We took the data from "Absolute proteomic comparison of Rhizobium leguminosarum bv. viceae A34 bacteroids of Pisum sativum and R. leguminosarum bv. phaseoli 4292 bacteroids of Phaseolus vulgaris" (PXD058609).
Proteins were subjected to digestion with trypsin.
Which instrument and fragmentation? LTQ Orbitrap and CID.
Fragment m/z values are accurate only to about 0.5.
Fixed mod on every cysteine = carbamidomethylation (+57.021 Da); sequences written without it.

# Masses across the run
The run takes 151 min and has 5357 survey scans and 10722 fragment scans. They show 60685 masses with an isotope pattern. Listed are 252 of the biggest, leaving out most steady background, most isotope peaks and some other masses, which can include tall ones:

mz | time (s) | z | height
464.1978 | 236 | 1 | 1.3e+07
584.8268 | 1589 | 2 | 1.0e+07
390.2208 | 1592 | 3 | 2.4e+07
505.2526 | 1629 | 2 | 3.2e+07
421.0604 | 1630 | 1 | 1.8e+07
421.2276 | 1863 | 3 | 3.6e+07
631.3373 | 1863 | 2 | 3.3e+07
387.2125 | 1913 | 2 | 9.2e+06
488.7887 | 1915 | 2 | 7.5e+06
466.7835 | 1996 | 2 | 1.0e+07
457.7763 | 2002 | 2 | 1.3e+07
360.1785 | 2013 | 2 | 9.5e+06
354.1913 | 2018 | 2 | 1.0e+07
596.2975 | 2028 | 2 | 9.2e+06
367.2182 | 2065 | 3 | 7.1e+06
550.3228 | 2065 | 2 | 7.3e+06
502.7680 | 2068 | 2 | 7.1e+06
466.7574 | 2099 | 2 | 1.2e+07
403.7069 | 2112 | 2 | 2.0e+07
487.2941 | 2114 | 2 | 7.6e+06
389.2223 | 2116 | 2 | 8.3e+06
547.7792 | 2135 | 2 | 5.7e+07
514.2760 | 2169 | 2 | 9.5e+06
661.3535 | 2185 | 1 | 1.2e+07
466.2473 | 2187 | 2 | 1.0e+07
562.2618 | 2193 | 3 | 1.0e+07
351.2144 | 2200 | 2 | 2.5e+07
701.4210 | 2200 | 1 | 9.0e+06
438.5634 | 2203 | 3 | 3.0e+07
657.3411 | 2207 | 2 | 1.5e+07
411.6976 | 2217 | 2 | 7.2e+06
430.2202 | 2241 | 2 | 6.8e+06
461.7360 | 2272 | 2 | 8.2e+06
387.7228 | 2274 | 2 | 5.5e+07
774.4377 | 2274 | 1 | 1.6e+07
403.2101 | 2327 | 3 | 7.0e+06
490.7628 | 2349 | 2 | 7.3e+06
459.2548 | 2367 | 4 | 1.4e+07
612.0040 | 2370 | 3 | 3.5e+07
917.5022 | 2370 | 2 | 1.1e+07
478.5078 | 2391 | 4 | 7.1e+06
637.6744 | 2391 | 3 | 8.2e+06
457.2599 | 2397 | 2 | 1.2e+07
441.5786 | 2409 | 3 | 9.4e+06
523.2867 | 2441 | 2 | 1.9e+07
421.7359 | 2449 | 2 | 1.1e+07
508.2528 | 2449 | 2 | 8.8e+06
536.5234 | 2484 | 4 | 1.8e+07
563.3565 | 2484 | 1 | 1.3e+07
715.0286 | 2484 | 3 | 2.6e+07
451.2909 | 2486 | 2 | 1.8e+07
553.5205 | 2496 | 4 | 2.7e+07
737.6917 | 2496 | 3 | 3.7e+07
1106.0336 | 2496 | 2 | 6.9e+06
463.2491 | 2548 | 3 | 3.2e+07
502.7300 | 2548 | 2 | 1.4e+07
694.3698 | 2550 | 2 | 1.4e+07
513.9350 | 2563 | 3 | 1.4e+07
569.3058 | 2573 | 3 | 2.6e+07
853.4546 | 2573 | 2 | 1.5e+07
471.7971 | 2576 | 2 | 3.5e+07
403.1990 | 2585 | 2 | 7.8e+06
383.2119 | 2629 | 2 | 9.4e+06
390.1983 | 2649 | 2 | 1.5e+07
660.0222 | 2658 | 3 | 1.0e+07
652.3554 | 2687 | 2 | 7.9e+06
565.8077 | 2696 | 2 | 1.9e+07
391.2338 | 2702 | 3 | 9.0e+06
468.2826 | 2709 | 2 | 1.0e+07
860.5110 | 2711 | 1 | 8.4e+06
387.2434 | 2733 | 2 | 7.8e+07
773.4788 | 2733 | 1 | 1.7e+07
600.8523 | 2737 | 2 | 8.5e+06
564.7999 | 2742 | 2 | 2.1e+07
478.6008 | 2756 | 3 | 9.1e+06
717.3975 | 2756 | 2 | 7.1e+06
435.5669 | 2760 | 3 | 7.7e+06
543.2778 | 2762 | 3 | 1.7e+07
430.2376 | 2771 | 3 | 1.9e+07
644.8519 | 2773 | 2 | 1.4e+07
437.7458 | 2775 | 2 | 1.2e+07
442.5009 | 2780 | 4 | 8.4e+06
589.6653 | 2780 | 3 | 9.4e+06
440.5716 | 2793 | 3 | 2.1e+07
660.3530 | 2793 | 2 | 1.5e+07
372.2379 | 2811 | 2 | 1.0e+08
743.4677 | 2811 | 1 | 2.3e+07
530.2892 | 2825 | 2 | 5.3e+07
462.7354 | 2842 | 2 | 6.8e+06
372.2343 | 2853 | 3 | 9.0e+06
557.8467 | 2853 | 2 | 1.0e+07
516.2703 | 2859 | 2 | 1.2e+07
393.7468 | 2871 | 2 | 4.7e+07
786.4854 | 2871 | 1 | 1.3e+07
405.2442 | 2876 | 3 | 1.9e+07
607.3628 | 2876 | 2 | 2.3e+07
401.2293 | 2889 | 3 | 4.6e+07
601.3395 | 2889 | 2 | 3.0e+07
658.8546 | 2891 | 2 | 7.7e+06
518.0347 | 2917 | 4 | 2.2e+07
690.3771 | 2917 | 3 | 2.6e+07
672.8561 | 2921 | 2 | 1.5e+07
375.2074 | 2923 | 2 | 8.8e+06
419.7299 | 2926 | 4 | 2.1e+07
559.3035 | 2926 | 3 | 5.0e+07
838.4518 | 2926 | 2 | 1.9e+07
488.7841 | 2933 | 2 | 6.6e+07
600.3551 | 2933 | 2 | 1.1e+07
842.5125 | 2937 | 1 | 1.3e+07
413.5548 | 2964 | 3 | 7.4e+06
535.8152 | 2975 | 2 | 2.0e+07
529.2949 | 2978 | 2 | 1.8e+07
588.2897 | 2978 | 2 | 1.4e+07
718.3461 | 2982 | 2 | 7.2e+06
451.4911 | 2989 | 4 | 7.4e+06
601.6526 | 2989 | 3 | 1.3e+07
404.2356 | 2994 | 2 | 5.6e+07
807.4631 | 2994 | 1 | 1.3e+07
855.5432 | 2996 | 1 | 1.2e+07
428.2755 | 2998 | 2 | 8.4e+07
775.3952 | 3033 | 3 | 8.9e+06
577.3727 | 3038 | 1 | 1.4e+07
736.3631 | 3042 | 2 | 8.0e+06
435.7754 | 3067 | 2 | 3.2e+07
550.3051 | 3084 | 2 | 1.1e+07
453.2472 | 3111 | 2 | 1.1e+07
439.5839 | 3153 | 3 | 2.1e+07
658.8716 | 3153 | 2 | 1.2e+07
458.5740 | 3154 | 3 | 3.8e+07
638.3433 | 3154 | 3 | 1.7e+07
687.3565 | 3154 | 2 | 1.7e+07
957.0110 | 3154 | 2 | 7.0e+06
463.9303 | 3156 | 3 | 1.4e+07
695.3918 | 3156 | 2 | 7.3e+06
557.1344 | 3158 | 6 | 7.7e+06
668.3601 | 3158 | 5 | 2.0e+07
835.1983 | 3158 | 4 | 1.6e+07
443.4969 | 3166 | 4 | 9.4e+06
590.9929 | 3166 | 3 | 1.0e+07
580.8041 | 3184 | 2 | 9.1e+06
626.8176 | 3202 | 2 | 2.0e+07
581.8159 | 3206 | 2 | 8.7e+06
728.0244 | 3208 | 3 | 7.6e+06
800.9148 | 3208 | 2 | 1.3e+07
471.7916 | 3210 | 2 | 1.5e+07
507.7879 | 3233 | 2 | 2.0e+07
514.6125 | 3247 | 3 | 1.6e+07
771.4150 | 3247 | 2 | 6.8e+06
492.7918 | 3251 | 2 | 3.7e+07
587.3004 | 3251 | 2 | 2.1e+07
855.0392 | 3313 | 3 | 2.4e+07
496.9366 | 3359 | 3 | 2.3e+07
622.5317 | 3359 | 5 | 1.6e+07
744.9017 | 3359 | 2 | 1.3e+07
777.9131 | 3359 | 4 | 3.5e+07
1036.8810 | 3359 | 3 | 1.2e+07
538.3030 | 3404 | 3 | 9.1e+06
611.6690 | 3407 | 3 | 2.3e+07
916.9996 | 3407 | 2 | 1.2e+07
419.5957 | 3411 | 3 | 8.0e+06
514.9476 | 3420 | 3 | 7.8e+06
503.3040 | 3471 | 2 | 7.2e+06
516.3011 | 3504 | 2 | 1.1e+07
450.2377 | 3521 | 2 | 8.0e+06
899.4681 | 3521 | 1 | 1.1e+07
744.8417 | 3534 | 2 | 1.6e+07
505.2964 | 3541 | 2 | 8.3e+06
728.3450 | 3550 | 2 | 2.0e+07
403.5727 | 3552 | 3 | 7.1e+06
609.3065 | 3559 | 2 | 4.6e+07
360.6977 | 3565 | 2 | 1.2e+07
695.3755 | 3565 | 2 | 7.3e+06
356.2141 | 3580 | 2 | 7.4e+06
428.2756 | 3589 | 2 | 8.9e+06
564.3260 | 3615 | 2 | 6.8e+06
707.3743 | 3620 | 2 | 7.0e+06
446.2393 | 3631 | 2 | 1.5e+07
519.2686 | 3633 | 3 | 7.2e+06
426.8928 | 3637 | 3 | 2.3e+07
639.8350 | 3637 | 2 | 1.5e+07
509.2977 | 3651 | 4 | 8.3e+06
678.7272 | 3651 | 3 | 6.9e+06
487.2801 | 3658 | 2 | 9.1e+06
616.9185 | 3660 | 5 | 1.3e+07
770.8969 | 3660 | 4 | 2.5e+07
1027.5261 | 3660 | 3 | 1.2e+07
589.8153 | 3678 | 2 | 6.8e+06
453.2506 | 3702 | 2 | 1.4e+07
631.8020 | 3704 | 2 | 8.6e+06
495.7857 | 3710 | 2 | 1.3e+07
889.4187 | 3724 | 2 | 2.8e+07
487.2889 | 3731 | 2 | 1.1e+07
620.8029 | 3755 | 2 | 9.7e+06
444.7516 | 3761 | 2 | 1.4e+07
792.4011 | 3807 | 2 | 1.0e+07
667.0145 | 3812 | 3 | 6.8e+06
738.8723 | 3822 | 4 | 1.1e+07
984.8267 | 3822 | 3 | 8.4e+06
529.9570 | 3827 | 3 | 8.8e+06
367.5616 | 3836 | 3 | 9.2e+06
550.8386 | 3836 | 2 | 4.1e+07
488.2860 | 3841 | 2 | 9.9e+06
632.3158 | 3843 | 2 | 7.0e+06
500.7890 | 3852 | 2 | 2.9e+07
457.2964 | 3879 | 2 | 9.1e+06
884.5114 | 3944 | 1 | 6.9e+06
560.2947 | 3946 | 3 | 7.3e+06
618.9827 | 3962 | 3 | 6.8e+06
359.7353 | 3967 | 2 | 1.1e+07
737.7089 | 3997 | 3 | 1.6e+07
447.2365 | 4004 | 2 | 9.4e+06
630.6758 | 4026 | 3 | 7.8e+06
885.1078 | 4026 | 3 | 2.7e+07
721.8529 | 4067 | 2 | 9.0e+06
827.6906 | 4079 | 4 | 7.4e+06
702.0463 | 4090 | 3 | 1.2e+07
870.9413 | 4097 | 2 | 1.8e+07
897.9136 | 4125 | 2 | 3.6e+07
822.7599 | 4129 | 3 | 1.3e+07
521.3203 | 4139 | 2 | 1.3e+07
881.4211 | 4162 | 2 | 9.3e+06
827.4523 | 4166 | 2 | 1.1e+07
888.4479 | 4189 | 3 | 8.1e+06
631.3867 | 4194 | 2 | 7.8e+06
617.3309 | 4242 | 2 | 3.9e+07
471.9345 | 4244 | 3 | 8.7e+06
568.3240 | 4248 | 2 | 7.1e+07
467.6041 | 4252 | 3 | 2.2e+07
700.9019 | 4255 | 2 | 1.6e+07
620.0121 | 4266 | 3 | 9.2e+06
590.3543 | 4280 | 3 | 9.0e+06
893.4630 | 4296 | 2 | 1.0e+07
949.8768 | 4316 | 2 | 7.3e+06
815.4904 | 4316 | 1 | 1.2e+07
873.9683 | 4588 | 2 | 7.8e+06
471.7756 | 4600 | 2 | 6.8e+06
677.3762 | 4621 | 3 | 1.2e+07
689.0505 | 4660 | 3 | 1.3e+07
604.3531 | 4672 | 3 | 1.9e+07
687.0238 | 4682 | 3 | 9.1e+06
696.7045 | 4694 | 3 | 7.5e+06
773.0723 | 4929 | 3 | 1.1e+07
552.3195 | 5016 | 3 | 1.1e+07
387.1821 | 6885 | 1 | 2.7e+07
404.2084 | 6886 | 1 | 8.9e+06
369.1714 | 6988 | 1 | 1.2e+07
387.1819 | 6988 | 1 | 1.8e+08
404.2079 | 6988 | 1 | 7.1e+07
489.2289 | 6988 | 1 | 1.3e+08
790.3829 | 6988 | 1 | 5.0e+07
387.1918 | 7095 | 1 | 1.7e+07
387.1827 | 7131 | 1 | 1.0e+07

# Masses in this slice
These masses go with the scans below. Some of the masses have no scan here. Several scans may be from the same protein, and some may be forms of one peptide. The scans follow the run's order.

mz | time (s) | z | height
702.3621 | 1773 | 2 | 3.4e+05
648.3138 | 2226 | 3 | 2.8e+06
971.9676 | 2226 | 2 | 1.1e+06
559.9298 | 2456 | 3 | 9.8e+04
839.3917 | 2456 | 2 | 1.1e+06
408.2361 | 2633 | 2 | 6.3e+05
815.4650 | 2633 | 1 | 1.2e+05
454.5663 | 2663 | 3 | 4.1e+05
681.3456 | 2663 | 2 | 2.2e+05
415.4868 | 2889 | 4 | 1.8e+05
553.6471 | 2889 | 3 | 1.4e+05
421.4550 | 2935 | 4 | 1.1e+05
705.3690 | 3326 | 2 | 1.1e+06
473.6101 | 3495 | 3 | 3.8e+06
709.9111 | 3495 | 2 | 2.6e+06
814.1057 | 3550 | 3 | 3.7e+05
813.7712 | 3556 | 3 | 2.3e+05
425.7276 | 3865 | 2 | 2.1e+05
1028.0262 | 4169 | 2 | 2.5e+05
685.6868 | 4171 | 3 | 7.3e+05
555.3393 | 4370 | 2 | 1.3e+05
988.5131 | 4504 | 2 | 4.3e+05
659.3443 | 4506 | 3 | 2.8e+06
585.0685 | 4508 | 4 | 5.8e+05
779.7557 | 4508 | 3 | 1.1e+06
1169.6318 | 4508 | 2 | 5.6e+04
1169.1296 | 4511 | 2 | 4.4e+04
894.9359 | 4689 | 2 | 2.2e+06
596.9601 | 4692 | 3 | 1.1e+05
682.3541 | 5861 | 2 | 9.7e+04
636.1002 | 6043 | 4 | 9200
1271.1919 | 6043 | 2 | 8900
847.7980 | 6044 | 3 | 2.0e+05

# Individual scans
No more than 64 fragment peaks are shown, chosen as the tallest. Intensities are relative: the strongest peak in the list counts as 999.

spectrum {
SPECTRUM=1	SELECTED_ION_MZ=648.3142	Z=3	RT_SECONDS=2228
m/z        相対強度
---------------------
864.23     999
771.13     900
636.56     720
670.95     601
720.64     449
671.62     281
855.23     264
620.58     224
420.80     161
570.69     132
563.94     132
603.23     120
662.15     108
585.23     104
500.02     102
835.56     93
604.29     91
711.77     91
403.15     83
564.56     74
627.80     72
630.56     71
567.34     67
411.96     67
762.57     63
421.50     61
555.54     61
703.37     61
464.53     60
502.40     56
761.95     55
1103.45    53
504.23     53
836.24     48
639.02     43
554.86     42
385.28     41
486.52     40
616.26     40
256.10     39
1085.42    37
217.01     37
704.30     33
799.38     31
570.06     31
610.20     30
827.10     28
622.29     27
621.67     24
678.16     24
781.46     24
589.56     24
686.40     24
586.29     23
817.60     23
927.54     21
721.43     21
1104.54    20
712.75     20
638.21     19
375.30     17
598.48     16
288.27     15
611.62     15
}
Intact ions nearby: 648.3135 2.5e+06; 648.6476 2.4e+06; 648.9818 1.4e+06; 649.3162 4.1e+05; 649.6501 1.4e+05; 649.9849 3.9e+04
Peptide candidates:
* DTGETVTIQASHGGSGAQAR: very strong, 99%
Peak identities:
y18++	864.23
y16++	771.13
y14++	670.95
y15++	720.64
y18-H2O++ or y18-NH3++	855.23
y13++	620.58
y9++	420.80
y12++	563.94
b6+	603.23
y14-H2O++ or y14-NH3++	662.15
b6-H2O+	585.23
y11++ or b10-H2O++	500.02
y17++	835.56
b4+	403.15
y8+	703.37
y5+	502.40
b11+	1103.45
b5+	504.23
b3-H2O+	256.10
b2+	217.01
b8-H2O+	799.38
b6-H2O+ iso1	586.29
b11+ iso1	1104.54

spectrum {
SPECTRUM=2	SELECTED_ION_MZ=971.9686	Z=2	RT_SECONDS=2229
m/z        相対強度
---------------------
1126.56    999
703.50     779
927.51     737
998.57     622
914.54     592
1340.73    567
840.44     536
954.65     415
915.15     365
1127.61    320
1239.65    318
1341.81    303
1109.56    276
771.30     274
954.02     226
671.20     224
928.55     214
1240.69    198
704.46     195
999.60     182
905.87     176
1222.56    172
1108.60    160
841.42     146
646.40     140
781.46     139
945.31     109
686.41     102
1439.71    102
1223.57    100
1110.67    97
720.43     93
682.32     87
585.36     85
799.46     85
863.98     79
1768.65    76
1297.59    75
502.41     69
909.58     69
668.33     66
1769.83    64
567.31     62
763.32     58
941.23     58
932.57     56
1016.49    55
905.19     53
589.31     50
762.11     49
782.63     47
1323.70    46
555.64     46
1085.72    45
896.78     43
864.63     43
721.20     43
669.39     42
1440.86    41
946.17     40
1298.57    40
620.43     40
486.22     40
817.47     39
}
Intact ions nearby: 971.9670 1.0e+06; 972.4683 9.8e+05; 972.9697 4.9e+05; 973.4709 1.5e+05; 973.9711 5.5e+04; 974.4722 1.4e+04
Same neutral mass as scan 1, in a different charge state and at about the same time. Shared peaks include scan 1's y5+, y8+, y13++, y14++, y15++, y16++ and y18++.
Peptide candidates:
* DTGETVTIQASHGGSGAQAR: very strong, 99%
Peak identities:
y12+	1126.56
y8+	703.50
y10+	927.51
y11+	998.57
y19++	914.54
y14+	1340.73
y9+	840.44
y12+ iso1	1127.61
y13+	1239.65
y14+ iso1	1341.81
y12-NH3+	1109.56
y16++	771.30
y14++	671.20
b12+	1240.69
y11+ iso1	999.60
b12-H2O+ or y13-NH3+	1222.56
y12-H2O+	1108.60
y9+ iso1	841.42
y7+	646.40
b7-H2O+ or y8-NH3+	686.41
y15+	1439.71
y12-NH3+ iso1	1110.67
y15++	720.43
b6-H2O+	585.36
b8-H2O+	799.46
y18++	863.98
b13+	1297.59
y5+	502.41
y10-H2O+	909.58
b10+	1016.49
y6+	589.31
y16-H2O++	762.11
y14-NH3+	1323.70
b11-H2O+	1085.72
y15+ iso1	1440.86
b13+ iso1	1298.57
y13++	620.43
b5-H2O+	486.22
b8+	817.47

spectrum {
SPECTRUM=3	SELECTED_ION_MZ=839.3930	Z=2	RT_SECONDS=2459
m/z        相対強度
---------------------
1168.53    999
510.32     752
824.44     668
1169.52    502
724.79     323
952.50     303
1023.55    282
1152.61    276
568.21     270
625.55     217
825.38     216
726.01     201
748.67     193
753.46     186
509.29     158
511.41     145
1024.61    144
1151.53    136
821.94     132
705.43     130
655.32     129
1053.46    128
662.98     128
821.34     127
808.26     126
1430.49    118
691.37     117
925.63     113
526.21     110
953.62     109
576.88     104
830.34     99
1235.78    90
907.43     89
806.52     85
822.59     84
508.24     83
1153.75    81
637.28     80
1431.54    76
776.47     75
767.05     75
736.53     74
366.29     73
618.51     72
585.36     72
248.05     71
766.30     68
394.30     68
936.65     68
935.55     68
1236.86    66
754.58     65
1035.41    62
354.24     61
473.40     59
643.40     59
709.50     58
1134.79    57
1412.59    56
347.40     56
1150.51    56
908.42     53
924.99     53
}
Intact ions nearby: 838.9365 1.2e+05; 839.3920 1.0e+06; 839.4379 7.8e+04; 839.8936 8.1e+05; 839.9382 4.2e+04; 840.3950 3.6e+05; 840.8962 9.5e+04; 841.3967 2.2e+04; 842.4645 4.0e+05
Peptide candidates:
* [Gln->pyro-Glu]-QANGGDEAKAQDYVTK: very strong, 99%
Peak identities:
b12+	1168.53
y4+	510.32
y7+	824.44
b12+ iso1	1169.52
y8+	952.50
y9+	1023.55
y10+	1152.61
y7+ iso1	825.38
y14++	748.67
y6+	753.46
b6-NH3+	509.29
y4+ iso1	511.41
y9+ iso1	1024.61
b12-NH3+	1151.53
b7+	655.32
b11+	1053.46
y12++	662.98
y13++	691.37
b6+	526.21
y8+ iso1	953.62
y10++	576.88
p-H2O++	830.34
b10-H2O+	907.43
y7-H2O+	806.52
b6-H2O+	508.24
y10+ iso1	1153.75
b7-H2O+	637.28
y2+	248.05
b5-NH3+	394.30
y8-NH3+	935.55
y6+ iso1	754.58
b11-H2O+	1035.41
b4+	354.24
b14-H2O+	1412.59
y3+	347.40
b12-H2O+	1150.51

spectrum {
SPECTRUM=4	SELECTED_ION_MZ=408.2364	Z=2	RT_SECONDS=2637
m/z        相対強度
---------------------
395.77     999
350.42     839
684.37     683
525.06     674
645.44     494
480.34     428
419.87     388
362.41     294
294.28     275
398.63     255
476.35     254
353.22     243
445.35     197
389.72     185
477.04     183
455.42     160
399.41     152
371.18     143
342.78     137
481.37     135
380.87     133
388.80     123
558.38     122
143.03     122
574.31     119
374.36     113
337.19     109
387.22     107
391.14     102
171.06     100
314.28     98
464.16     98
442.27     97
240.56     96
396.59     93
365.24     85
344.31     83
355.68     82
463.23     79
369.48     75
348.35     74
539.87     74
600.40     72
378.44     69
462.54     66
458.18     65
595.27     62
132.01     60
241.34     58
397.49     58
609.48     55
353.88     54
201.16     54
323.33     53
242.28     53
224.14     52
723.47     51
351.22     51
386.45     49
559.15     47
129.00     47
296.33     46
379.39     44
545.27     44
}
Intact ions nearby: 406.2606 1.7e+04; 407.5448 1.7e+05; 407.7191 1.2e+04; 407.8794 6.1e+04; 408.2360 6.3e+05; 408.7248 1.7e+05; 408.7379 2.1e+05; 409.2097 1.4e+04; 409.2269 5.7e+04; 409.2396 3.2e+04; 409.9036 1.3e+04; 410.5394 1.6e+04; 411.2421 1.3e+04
Peptide candidates:
* GIAEAGGKL: strong, 85%
Peak identities:
b8+	684.37
y7+	645.44
b4-H2O+	353.22
y5+	445.35
b4+	371.18
a2+	143.03
y6+	574.31
y4+	374.36
b2+	171.06
b5+	442.27
y1+	132.01
y7++	323.33
b3-H2O+	224.14

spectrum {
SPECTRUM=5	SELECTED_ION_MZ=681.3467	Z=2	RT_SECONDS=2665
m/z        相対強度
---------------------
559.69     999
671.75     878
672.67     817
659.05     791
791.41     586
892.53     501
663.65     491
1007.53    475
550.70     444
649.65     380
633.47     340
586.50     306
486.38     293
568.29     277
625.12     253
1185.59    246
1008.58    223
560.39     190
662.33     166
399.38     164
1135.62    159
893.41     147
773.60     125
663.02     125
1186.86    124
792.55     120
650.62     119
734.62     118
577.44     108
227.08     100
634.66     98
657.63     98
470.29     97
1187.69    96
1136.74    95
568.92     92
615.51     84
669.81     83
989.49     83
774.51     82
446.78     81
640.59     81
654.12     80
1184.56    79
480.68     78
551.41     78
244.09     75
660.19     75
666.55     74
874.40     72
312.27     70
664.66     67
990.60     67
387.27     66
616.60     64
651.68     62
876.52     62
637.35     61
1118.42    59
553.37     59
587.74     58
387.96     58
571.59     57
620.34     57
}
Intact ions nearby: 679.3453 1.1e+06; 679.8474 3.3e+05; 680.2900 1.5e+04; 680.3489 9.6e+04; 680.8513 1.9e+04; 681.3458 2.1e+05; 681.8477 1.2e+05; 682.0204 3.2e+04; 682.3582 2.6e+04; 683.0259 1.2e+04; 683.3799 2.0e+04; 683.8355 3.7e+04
Peptide candidates:
* LLQDTGTFSSHR: very strong, 99%
Peak identities:
y7+	791.41
y8+	892.53
y9+	1007.53
y5+	633.47
y4+	486.38
y10++	568.29
y11++	625.12
y9+ iso1	1008.58
y3+	399.38
y10+	1135.62
y8+ iso1	893.41
y7+ iso1	792.55
y6+	734.62
b2+	227.08
y5+ iso1	634.66
b4+	470.29
y10+ iso1	1136.74
y9-H2O+	989.49
y8++	446.78
y8-H2O+	874.40
y2+	312.27
y7-H2O++	387.27
b8+	876.52
b5-H2O+	553.37
b5+	571.59

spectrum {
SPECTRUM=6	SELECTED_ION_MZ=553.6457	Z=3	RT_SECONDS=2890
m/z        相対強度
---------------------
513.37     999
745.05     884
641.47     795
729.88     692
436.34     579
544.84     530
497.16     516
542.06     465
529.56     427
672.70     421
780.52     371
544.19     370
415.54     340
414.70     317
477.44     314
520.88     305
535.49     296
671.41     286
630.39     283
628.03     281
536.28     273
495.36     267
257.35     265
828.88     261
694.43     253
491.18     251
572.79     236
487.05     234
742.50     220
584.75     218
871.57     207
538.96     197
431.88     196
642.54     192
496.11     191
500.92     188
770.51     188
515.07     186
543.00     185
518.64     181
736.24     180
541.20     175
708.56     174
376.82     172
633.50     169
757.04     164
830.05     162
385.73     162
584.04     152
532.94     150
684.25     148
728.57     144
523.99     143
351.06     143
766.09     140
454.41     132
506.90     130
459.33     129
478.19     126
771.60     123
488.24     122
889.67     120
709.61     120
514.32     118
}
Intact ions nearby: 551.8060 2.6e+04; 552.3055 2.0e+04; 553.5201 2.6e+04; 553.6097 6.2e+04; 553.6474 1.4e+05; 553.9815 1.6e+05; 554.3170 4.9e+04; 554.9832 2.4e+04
Peptide candidates:
* VATKDINFEGAPIRK: very strong, 99%
Peak identities:
y4+	513.37
y13++	745.05
y6+	641.47
y14++	780.52
y14+++	520.88
y11++	630.39
y4-H2O+	495.36
y12++	694.43
y10++	572.79
b7+	742.50
y6+ iso1	642.54
y7+	770.51
b14++	757.04
y7++	385.73
y8++	459.33
y4+ iso1	514.32

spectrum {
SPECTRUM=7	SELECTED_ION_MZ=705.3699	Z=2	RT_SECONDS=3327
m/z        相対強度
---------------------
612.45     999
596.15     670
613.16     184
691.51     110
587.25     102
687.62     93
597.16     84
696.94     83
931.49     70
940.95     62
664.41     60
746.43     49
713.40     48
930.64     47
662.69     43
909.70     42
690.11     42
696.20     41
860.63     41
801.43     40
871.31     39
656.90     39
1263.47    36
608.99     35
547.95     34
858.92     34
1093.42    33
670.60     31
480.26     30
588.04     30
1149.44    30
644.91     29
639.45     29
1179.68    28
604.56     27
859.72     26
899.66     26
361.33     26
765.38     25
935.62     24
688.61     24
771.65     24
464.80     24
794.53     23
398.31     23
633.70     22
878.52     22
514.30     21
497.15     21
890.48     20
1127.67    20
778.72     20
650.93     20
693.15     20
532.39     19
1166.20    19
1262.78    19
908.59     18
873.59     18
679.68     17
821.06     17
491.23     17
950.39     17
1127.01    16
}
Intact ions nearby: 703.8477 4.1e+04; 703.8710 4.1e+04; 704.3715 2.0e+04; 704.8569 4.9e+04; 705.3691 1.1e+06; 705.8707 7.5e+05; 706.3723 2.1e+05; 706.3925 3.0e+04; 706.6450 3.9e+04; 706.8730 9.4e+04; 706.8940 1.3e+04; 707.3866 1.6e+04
Peptide candidates:
* ADPPVAIVDGNVDK: very strong, 99%
Peak identities:
y12++	612.45
b7+	664.41
y7+	746.43
y9+	930.64
b9-H2O+	860.63
b5+	480.26
y3+	361.33
b10+	935.62
b9+	878.52
y5-H2O+	514.30
y5+	532.39

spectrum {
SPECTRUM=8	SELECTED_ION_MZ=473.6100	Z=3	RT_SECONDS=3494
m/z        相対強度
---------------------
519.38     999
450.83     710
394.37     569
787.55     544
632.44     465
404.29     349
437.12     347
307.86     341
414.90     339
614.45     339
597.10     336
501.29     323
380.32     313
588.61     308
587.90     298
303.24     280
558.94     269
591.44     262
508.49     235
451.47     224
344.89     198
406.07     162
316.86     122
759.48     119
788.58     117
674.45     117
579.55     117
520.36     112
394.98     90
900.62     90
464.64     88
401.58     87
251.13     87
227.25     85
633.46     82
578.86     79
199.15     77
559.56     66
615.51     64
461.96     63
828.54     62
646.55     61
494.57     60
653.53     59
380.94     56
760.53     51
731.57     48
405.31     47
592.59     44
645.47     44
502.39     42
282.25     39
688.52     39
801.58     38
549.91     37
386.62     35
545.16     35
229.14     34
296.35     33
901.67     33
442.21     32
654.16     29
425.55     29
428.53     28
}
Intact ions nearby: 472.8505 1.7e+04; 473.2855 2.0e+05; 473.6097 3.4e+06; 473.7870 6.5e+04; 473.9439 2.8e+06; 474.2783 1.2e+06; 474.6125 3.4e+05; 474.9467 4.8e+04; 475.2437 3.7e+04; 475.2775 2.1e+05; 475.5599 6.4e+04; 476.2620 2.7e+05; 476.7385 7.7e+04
Peptide candidates:
* LLQHVPVLDTGAR: very strong, 99%
Peak identities:
y5+	519.38
b8++	450.83
b7++	394.37
b7+	787.55
y6+	632.44
y4+	404.29
y8++	414.90
y11++	597.10
y3+	303.24
b10++	558.94
b5+	591.44
b9++	508.49
b6++	344.89
y6++	316.86
b7+ iso1	788.58
y5+ iso1	520.36
b8+	900.62
y9++	464.64
b2+	227.25
y6+ iso1	633.46
a2+	199.15
y8+	828.54
y12++	653.53
y7+	731.57
y4+ iso1	405.31
b5+ iso1	592.59
b6+	688.52
b10-H2O++	549.91
b5++	296.35
b8+ iso1	901.67

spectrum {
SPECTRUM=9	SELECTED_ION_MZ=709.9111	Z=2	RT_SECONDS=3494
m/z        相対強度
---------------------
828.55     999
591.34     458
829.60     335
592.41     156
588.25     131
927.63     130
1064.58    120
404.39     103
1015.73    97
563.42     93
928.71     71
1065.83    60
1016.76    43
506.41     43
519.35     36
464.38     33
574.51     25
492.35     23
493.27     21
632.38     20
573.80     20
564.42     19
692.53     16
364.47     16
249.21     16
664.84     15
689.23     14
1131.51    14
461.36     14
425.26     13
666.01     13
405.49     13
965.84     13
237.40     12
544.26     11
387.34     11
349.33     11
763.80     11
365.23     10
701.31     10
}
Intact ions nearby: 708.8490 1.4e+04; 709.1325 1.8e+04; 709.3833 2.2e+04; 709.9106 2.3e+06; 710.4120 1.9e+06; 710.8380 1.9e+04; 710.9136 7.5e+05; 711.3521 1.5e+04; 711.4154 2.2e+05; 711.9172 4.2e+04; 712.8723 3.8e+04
The same neutral mass as scan 8, at another charge and at about the same time. The peaks in common include that scan's b5+, y4+, y5+, y6+ and y8+.
Peptide candidates:
* LLQHVPVLDTGAR: very strong, 99%
Peak identities:
y8+	828.55
b5+	591.34
y8+ iso1	829.60
b5+ iso1	592.41
y9+	927.63
y10+	1064.58
y4+	404.39
b9+	1015.73
a5+	563.42
y9+ iso1	928.71
b9+ iso1	1016.76
y5+	519.35
b5-NH3+	574.51
b4+	492.35
y6+	632.38
y4+ iso1	405.49

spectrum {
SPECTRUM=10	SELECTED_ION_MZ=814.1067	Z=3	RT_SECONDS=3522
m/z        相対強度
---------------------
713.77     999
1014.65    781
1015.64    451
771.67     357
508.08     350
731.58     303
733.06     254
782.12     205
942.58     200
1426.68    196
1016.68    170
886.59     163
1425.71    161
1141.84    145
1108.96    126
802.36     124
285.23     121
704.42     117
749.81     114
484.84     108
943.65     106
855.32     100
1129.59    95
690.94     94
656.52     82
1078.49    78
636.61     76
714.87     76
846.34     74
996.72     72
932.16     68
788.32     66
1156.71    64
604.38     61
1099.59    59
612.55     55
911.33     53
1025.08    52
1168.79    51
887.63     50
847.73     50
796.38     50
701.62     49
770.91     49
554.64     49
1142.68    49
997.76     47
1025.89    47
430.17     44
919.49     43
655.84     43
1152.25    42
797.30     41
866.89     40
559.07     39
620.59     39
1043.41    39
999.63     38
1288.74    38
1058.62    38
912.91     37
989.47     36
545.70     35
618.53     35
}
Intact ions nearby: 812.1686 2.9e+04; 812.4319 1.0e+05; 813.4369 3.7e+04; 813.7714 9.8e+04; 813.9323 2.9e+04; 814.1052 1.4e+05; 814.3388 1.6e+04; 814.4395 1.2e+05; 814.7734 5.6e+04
Peptide candidates:
* HFYRPIKPEAADPADIARFPK with an M+1 precursor: very strong, 99%
Peak identities:
b12++	713.77
y9+	1014.65
y9+ iso1	1015.64
y9++	508.08
y6+	731.58
b19+++	733.06
b7+	942.58
b12+	1425.71
b2+	285.23
b12-H2O++	704.42
y14++	749.81
b7+ iso1	943.65
b15++	855.32
y10+	1129.59
y12++	636.61
b4+	604.38
b18++	1025.08
b9+	1168.79
b6-H2O+	796.38
b3-H2O+	430.17
b11++	655.84
b10++	620.59
y5+	618.53

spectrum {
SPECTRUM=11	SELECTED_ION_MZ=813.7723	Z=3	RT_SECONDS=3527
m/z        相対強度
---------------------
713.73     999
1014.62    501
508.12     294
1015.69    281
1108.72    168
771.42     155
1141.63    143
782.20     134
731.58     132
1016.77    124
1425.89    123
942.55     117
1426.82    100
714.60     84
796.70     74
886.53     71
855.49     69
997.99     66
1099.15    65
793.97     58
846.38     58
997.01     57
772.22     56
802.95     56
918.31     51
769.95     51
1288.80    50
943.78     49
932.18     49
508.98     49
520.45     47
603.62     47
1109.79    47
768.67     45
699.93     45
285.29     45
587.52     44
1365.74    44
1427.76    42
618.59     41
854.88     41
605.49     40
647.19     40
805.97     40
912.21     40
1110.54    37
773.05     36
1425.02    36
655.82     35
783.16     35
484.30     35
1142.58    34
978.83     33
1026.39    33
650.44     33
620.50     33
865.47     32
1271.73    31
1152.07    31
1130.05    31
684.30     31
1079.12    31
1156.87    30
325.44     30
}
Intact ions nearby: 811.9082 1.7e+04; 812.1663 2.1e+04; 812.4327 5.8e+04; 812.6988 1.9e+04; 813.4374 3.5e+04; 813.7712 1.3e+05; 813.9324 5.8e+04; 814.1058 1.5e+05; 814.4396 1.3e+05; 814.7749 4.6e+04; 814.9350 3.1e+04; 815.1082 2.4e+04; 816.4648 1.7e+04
Peptide candidates:
* HFYRPIKPEAADPADIARFPK: very strong, 99%
Peak identities:
b12++	713.73
y9+	1014.62
y9++	508.12
y9+ iso1	1015.69
y6+	731.58
b12+	1425.89
b7+	942.55
b12+ iso1	1426.82
b8++	520.45
b2+	285.29
y5+	618.59
b15++	854.88
b11++	655.82
b10++	620.50
y12+	1271.73

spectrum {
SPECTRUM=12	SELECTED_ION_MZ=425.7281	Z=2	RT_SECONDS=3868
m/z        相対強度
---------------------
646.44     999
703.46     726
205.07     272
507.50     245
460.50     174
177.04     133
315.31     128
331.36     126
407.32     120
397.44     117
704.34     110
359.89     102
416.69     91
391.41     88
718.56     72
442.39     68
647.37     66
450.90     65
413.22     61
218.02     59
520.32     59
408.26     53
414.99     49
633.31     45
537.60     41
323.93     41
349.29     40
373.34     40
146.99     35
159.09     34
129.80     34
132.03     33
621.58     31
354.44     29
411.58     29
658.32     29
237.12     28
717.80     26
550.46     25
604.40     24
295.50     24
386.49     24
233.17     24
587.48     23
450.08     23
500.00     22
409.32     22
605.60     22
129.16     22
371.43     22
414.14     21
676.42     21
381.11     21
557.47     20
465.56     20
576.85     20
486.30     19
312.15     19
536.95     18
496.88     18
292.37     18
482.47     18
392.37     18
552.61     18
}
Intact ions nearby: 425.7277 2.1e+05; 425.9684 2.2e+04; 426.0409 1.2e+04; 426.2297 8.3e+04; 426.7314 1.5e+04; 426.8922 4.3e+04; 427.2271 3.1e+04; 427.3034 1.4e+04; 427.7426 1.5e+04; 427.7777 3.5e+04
Peptide candidates:
* FGWEIAK: very strong, 99%
Peak identities:
y5+	646.44
y6+	703.46
b2+	205.07
y4+	460.50
a2+	177.04
y3+	331.36
p-H2O++	416.69
b3+	391.41
y4-H2O+	442.39
y5+ iso1	647.37
b4+	520.32
b5+	633.31
b3-H2O+	373.34
imm(W)	159.09
y1-H2O+	129.16
b3+ iso1	392.37

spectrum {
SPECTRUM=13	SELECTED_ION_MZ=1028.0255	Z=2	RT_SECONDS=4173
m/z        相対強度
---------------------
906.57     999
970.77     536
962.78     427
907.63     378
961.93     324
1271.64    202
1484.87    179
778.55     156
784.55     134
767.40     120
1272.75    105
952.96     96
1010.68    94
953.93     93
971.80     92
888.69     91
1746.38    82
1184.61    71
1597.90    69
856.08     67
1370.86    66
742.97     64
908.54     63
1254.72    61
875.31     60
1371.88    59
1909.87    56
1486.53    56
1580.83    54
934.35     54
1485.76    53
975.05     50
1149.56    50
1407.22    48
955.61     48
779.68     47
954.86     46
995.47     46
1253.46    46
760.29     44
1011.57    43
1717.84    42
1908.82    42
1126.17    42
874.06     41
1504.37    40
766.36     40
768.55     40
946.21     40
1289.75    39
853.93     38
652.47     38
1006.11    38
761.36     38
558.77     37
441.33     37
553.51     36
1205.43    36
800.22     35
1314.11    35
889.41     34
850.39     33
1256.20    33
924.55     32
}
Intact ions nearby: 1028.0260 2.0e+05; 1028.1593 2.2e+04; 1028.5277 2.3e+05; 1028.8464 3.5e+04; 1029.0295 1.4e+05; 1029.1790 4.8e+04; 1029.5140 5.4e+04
Peptide candidates:
* DQTLLNVSYDPTRELYK: very strong, 99%
Peak identities:
y7+	906.57
y16++	970.77
y7+ iso1	907.63
y16-H2O++	961.93
y10+	1271.64
y12+	1484.87
b7+	784.55
b7-NH3+	767.40
y10+ iso1	1272.75
y7-H2O+	888.69
y9+	1184.61
y13+	1597.90
y14++	856.08
y11+	1370.86
y12++	742.97
y10-NH3+	1254.72
y11+ iso1	1371.88
b16+ iso1	1909.87
y13-NH3+	1580.83
b10+	1149.56
a15+	1717.84
b16+	1908.82
b7-H2O+	766.36
b7-NH3+ iso1	768.55
b4-NH3+	441.33
b5-H2O+	553.51
y7-NH3+	889.41

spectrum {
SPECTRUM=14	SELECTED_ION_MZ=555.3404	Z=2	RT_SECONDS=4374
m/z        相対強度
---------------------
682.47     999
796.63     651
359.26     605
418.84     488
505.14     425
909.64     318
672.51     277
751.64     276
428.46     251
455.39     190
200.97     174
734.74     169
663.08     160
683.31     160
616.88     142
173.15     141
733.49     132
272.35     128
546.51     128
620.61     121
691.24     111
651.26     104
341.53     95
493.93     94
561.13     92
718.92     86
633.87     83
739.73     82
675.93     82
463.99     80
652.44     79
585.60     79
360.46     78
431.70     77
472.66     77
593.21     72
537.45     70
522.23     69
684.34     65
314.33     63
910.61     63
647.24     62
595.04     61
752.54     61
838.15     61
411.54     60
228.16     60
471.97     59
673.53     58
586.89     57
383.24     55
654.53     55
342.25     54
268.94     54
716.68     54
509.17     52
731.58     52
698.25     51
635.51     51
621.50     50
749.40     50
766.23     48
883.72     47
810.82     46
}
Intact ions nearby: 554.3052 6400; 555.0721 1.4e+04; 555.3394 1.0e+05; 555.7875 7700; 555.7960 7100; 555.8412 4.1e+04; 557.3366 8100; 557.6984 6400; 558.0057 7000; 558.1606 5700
Peptide candidates:
* SLLNPLLSPR: very strong, 99%
Peak identities:
y6+	682.47
y7+	796.63
y3+	359.26
y8+	909.64
b7+	751.64
b4+	428.46
y4-NH3+ or y8++	455.39
y6+ iso1	683.31
a2+	173.15
b7-H2O+	733.49
y2+	272.35
p-H2O++	546.51
b6-H2O+	620.61
y5+	585.60
b3+	314.33
y8+ iso1	910.61
b7+ iso1	752.54

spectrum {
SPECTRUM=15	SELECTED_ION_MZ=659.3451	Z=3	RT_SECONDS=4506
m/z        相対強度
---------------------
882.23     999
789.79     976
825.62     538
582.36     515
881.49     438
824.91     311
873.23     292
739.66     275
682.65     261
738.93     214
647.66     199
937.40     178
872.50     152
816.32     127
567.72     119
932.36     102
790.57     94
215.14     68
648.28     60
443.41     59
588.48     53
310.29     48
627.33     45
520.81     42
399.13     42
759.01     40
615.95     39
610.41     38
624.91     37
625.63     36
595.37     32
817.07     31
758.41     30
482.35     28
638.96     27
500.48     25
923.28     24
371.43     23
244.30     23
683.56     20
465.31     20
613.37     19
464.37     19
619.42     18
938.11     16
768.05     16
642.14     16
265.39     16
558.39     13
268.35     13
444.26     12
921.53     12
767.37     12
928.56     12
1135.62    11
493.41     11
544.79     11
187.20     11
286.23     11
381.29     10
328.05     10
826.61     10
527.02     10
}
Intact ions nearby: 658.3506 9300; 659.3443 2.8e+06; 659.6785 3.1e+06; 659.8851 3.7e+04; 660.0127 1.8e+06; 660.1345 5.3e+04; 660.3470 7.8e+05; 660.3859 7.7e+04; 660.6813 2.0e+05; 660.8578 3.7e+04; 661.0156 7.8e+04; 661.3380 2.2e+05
Peptide candidates:
* LTLATIDDFGGWKDAQPK: very strong, 99%
Peak identities:
y14++	789.79
y16++	881.49
y15++	824.91
y12++	682.65
y13++	738.93
y7+	872.50
y15-H2O++ or y15-NH3++	816.32
y10++	567.72
y17++	932.36
b2+	215.14
y4+	443.41
b3-H2O+	310.29
b4+	399.13
y11++	624.91
b6-H2O+	595.37
b14-H2O++	758.41
b5-H2O+	482.35
b5+	500.48
y2+	244.30
y4+ iso1	444.26

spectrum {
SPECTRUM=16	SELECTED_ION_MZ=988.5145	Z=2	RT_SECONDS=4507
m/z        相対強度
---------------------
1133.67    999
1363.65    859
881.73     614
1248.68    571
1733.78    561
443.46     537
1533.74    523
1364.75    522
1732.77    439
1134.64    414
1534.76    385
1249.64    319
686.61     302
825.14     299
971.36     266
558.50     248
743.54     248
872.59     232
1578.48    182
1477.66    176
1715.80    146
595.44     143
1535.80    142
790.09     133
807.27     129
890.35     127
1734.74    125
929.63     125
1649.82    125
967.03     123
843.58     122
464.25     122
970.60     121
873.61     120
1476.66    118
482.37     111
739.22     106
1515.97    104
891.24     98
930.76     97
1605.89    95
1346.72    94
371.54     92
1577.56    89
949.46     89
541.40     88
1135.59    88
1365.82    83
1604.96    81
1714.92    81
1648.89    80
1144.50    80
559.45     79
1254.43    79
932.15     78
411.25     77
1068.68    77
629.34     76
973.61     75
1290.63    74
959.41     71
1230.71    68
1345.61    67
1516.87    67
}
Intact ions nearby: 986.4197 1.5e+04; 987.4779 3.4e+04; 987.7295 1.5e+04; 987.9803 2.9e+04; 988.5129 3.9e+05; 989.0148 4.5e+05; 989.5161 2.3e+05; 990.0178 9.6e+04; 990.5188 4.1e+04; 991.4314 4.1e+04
Same neutral mass as scan 15, in a different charge state and at about the same time. Shared peaks include scan 15's y4+, y7+, y13++, y15++, y16++ and y17++.
Peptide candidates:
* LTLATIDDFGGWKDAQPK: very strong, 99%
Peak identities:
y10+	1133.67
y12+	1363.65
y16++	881.73
y11+	1248.68
b16+ iso1	1733.78
y4+	443.46
b14+	1533.74
y12+ iso1	1364.75
b16+	1732.77
y10+ iso1	1134.64
b14+ iso1	1534.76
y11+ iso1	1249.64
y6+	686.61
y15++	825.14
y5+	558.50
y7+	872.59
b16-NH3+	1715.80
b6-H2O+	595.44
y8+	929.63
b8+	843.58
y7+ iso1	873.61
y13+	1476.66
b5-H2O+	482.37
y13++	739.22
b14-H2O+	1515.97
b15+ iso1	1605.89
y12-NH3+	1346.72
y5-NH3+	541.40
b15+	1604.96
b16-H2O+	1714.92
y15+	1648.89
y5+ iso1	559.45
y17++	932.15
b9-NH3+	973.61
b12+	1290.63
y11-H2O+	1230.71
y12-H2O+	1345.61

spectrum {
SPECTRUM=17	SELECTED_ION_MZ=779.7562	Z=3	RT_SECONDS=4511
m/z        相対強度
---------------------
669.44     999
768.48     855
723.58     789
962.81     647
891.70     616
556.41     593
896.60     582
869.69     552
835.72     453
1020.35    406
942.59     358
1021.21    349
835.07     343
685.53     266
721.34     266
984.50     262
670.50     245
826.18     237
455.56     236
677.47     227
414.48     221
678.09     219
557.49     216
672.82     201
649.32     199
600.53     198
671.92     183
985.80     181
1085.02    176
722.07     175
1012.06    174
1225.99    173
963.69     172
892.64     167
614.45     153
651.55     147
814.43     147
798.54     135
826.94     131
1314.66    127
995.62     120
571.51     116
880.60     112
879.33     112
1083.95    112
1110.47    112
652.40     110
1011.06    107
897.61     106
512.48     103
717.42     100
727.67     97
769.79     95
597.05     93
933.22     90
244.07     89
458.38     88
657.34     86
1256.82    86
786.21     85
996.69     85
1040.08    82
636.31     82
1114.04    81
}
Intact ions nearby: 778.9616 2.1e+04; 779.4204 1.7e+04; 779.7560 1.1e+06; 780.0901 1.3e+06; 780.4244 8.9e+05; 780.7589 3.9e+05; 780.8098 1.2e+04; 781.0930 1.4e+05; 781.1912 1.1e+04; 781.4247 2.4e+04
Peptide candidates:
* GIKDWGDLVKDDVQVITPNPK: very strong, 99%
Peak identities:
y6+	669.44
y7+	768.48
y17++	962.81
b16++	891.70
y5+	556.41
y8+	896.60
y16++	869.69
y18++	1020.35
b15++	835.07
b13++	721.34
b9+	984.50
y6+ iso1	670.50
b15-H2O++	826.18
y4+	455.56
y12++	677.47
b4+	414.48
y5+ iso1	557.49
b5+	600.53
b12++	671.92
b11++	614.45
y6-H2O+	651.55
y9+	995.62
y8+ iso1	897.61
b17-H2O++	933.22
y2+	244.07
b6+	657.34
y9+ iso1	996.69

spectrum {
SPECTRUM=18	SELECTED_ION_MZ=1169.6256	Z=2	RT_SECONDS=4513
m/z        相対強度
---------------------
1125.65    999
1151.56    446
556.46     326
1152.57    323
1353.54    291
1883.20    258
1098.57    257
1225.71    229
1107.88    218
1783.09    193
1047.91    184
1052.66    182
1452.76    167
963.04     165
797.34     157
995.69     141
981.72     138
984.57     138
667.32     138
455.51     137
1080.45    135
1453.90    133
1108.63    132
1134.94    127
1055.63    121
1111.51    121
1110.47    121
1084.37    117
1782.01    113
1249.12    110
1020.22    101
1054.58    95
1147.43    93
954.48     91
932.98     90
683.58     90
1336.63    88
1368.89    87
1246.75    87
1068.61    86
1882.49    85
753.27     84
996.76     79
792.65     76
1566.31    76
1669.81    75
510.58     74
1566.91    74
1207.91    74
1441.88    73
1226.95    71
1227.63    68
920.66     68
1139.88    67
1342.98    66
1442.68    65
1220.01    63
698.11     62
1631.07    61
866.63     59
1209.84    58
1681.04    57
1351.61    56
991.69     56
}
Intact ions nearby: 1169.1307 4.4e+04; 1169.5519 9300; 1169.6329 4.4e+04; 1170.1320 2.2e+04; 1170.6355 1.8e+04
Peptide candidates:
* GIKDWGDLVKDDVQVITPNPK with an M+1 precursor: strong, 85%
* GIKDWGDLVKDDVQ[Deamidated]VITPNPK: very weak, 10%
Either deamidation, or the instrument picked a heavier isotope.
Peak identities, taking the likeliest candidate:
y5+	556.46
b17+	1883.20
y11+	1225.71
b19++	1047.91
y13+	1452.76
y9+	995.69
b9+	984.57
y4+	455.51
y13+ iso1	1453.90
y10+	1110.47
y19++	1084.37
b16+	1782.01
y18++	1020.22
y9+ iso1	996.76
y11-H2O+	1207.91
b13+	1441.88
b11+	1227.63
b12+	1342.98
b13+ iso1	1442.68
b11-H2O+	1209.84
y15+	1681.04

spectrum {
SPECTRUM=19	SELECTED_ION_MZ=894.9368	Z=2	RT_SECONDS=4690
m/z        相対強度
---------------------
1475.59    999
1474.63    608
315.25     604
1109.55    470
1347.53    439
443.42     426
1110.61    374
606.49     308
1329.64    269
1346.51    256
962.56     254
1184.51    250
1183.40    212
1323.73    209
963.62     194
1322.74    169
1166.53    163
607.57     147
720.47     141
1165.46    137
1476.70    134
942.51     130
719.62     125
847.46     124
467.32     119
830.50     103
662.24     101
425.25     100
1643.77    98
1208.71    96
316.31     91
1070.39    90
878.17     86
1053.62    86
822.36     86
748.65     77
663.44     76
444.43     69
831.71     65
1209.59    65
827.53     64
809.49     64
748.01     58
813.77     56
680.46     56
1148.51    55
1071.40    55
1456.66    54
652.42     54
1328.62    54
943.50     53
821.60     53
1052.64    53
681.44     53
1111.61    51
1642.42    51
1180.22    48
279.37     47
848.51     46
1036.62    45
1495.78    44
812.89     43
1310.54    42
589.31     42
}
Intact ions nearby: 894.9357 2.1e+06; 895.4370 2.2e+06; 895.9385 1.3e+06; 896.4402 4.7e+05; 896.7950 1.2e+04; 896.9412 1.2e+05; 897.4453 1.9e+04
Peptide candidates:
* FFGDGGVFDQIYKPAQ: very strong, 99%
Peak identities:
b13+	1474.63
y3+	315.25
y9+	1109.55
y4+	443.42
y9+ iso1	1110.61
y5+	606.49
b12-NH3+	1329.64
b12+	1346.51
y8+	962.56
b11+	1183.40
y8+ iso1	963.62
y12+	1322.74
b11-NH3+	1166.53
y5+ iso1	607.57
b11-H2O+	1165.46
b9+	942.51
y6+ or y13++	719.62
y7+	847.46
b4+	467.32
y7-NH3+	830.50
b7-H2O+ or y12++	662.24
y4-H2O+	425.25
y10+	1208.71
b10+	1070.39
b10-NH3+	1053.62
y4+ iso1	444.43
y10+ iso1	1209.59
b8+	827.53
b8-H2O+	809.49
y14++	748.01
b7+	680.46
b10+ iso1	1071.40
b13-H2O+	1456.66
a7+	652.42
b12-H2O+	1328.62
b9+ iso1	943.50
y15++	821.60
b10-H2O+	1052.64
y7+ iso1	848.51
y5-NH3+	589.31

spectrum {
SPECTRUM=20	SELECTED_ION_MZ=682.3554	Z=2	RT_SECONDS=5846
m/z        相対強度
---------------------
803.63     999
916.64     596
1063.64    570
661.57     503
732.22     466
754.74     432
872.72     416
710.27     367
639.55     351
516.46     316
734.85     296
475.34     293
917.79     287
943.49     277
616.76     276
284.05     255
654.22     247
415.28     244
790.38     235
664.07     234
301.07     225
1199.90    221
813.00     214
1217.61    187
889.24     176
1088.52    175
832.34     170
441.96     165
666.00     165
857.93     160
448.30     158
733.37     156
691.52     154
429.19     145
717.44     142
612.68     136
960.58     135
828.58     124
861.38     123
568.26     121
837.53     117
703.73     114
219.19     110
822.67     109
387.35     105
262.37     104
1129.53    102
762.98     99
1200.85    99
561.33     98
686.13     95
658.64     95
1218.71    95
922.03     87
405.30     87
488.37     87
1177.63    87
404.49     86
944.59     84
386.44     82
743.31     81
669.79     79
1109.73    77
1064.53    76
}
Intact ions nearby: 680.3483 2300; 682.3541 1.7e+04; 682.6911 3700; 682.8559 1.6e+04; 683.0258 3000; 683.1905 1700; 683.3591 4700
Peptide candidates:
* WNFLAAWAWAK: very strong, 99%
Peak identities:
y7+	803.63
y8+	916.64
y9+	1063.64
y5+	661.57
y6+	732.22
y4+	475.34
y8+ iso1	917.79
b8-NH3+	943.49
b2-NH3+	284.05
b2+	301.07
b10+	1217.61
b3+	448.30
y6+ iso1	733.37
b8+	960.58
y3-NH3+	387.35
b9-NH3+	1129.53
b4+	561.33
b10+ iso1	1218.71
y10+	1177.63
y3+	404.49
b8-NH3+ iso1	944.59
y9+ iso1	1064.53

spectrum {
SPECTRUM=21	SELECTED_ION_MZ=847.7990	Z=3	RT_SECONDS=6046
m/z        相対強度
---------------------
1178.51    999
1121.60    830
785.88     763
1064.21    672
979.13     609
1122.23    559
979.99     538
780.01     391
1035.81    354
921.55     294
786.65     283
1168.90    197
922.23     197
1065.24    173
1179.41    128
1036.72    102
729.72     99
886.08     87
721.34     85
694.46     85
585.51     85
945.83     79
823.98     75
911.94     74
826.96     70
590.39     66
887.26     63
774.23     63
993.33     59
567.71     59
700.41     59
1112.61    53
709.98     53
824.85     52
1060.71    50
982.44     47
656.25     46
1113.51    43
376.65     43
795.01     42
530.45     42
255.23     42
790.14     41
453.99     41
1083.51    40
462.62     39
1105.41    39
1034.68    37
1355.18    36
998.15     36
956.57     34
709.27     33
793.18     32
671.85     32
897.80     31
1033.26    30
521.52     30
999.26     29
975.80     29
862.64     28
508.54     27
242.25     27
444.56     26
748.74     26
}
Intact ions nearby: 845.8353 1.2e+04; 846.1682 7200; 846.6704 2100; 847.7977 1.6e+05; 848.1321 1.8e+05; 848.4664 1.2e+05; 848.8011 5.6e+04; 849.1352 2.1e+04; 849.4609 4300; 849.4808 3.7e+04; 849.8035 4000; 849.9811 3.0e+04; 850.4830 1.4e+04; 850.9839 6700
Peptide candidates:
* SVIDGLDADVVTLALEGDIDAIAKK: strong, 90%
Peak identities:
y23++	1178.51
y22++	1121.60
y23+++	785.88
y21++	1064.21
y19++	979.13
y20++	1035.81
y18++	921.55
y14++	729.72
y17++	886.08
b7+	700.41

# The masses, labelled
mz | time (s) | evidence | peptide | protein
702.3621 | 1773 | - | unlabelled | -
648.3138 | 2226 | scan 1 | DTGETVTIQASHGGSGAQAR | Sulfate ABC transporter substrate-binding protein (A0A444IET1)
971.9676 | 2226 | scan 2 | DTGETVTIQASHGGSGAQAR | Sulfate ABC transporter substrate-binding protein (A0A444IET1)
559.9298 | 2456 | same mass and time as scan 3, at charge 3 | [Gln->pyro-Glu]-QANGGDEAKAQDYVTK | Sulfate ABC transporter substrate-binding protein (A0A444IET1)
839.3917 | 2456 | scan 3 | [Gln->pyro-Glu]-QANGGDEAKAQDYVTK | Sulfate ABC transporter substrate-binding protein (A0A444IET1)
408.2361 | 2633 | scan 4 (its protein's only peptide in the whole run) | GIAEAGGKL | Mannose-6-phosphate isomerase (A0A4Q1TYI1) (rests on one peptide)
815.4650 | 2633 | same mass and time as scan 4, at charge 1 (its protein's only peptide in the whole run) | GIAEAGGKL | Mannose-6-phosphate isomerase (A0A4Q1TYI1) (rests on one peptide)
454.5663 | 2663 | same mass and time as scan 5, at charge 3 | LLQDTGTFSSHR | Cytochrome P450 (A0A7X0A0D4)
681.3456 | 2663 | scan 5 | LLQDTGTFSSHR | Cytochrome P450 (A0A7X0A0D4)
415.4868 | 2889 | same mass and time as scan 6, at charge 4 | VATKDINFEGAPIRK | Cytochrome P450 (A0A7X0A0D4)
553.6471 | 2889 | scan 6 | VATKDINFEGAPIRK | Cytochrome P450 (A0A7X0A0D4)
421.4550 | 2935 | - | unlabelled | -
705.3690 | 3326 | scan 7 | ADPPVAIVDGNVDK | Sulfate ABC transporter substrate-binding protein (A0A444IET1)
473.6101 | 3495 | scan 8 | LLQHVPVLDTGAR | Sulfate ABC transporter substrate-binding protein (A0A444IET1)
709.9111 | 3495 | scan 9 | LLQHVPVLDTGAR | Sulfate ABC transporter substrate-binding protein (A0A444IET1)
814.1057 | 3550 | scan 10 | HFYRPIKPEAADPADIARFPK with an M+1 precursor | Sulfate ABC transporter substrate-binding protein (A0A444IET1)
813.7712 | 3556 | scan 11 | HFYRPIKPEAADPADIARFPK | Sulfate ABC transporter substrate-binding protein (A0A444IET1)
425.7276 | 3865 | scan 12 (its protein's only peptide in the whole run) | FGWEIAK | General stress protein (A0A179BSW4) (rests on one peptide)
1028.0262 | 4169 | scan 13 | DQTLLNVSYDPTRELYK | Sulfate ABC transporter substrate-binding protein (A0A444IET1)
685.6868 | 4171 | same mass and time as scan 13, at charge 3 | DQTLLNVSYDPTRELYK | Sulfate ABC transporter substrate-binding protein (A0A444IET1)
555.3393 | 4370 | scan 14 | SLLNPLLSPR | Cytochrome P450 (A0A7X0A0D4)
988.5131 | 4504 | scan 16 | LTLATIDDFGGWKDAQPK | Sulfate ABC transporter substrate-binding protein (A0A444IET1)
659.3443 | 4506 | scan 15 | LTLATIDDFGGWKDAQPK | Sulfate ABC transporter substrate-binding protein (A0A444IET1)
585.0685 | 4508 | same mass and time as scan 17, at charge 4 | GIKDWGDLVKDDVQVITPNPK | Sulfate ABC transporter substrate-binding protein (A0A444IET1)
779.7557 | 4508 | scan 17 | GIKDWGDLVKDDVQVITPNPK | Sulfate ABC transporter substrate-binding protein (A0A444IET1)
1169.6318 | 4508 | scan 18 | GIKDWGDLVKDDVQVITPNPK with an M+1 precursor | Sulfate ABC transporter substrate-binding protein (A0A444IET1)
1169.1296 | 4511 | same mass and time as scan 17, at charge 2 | GIKDWGDLVKDDVQVITPNPK | Sulfate ABC transporter substrate-binding protein (A0A444IET1)
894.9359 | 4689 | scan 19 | FFGDGGVFDQIYKPAQ | Sulfate ABC transporter substrate-binding protein (A0A444IET1)
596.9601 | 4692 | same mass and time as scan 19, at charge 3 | FFGDGGVFDQIYKPAQ | Sulfate ABC transporter substrate-binding protein (A0A444IET1)
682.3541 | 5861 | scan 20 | WNFLAAWAWAK | Sulfate ABC transporter substrate-binding protein (A0A444IET1)
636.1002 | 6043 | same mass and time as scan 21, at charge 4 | SVIDGLDADVVTLALEGDIDAIAKK | Sulfate ABC transporter substrate-binding protein (A0A444IET1)
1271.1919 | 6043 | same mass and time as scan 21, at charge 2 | SVIDGLDADVVTLALEGDIDAIAKK | Sulfate ABC transporter substrate-binding protein (A0A444IET1)
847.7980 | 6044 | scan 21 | SVIDGLDADVVTLALEGDIDAIAKK | Sulfate ABC transporter substrate-binding protein (A0A444IET1)

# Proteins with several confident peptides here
- Scans 1, 2, 3, 7, 8, 9, 10, 11, 13, 15, 16, 17, 18, 19, 20 and 21: 11 peptides of Sulfate ABC transporter substrate-binding protein (GUK36_31830, A0A444IET1). These scans cover residues 30-46, 59-103, 137-157, 164-203, 248-261 and 287-341 of its 341 residues.
- Scans 5, 6 and 14: 3 peptides of Cytochrome P450 (GGE66_006472, A0A7X0A0D4). These scans cover residues 72-83, 111-120 and 298-312 of its 405 residues.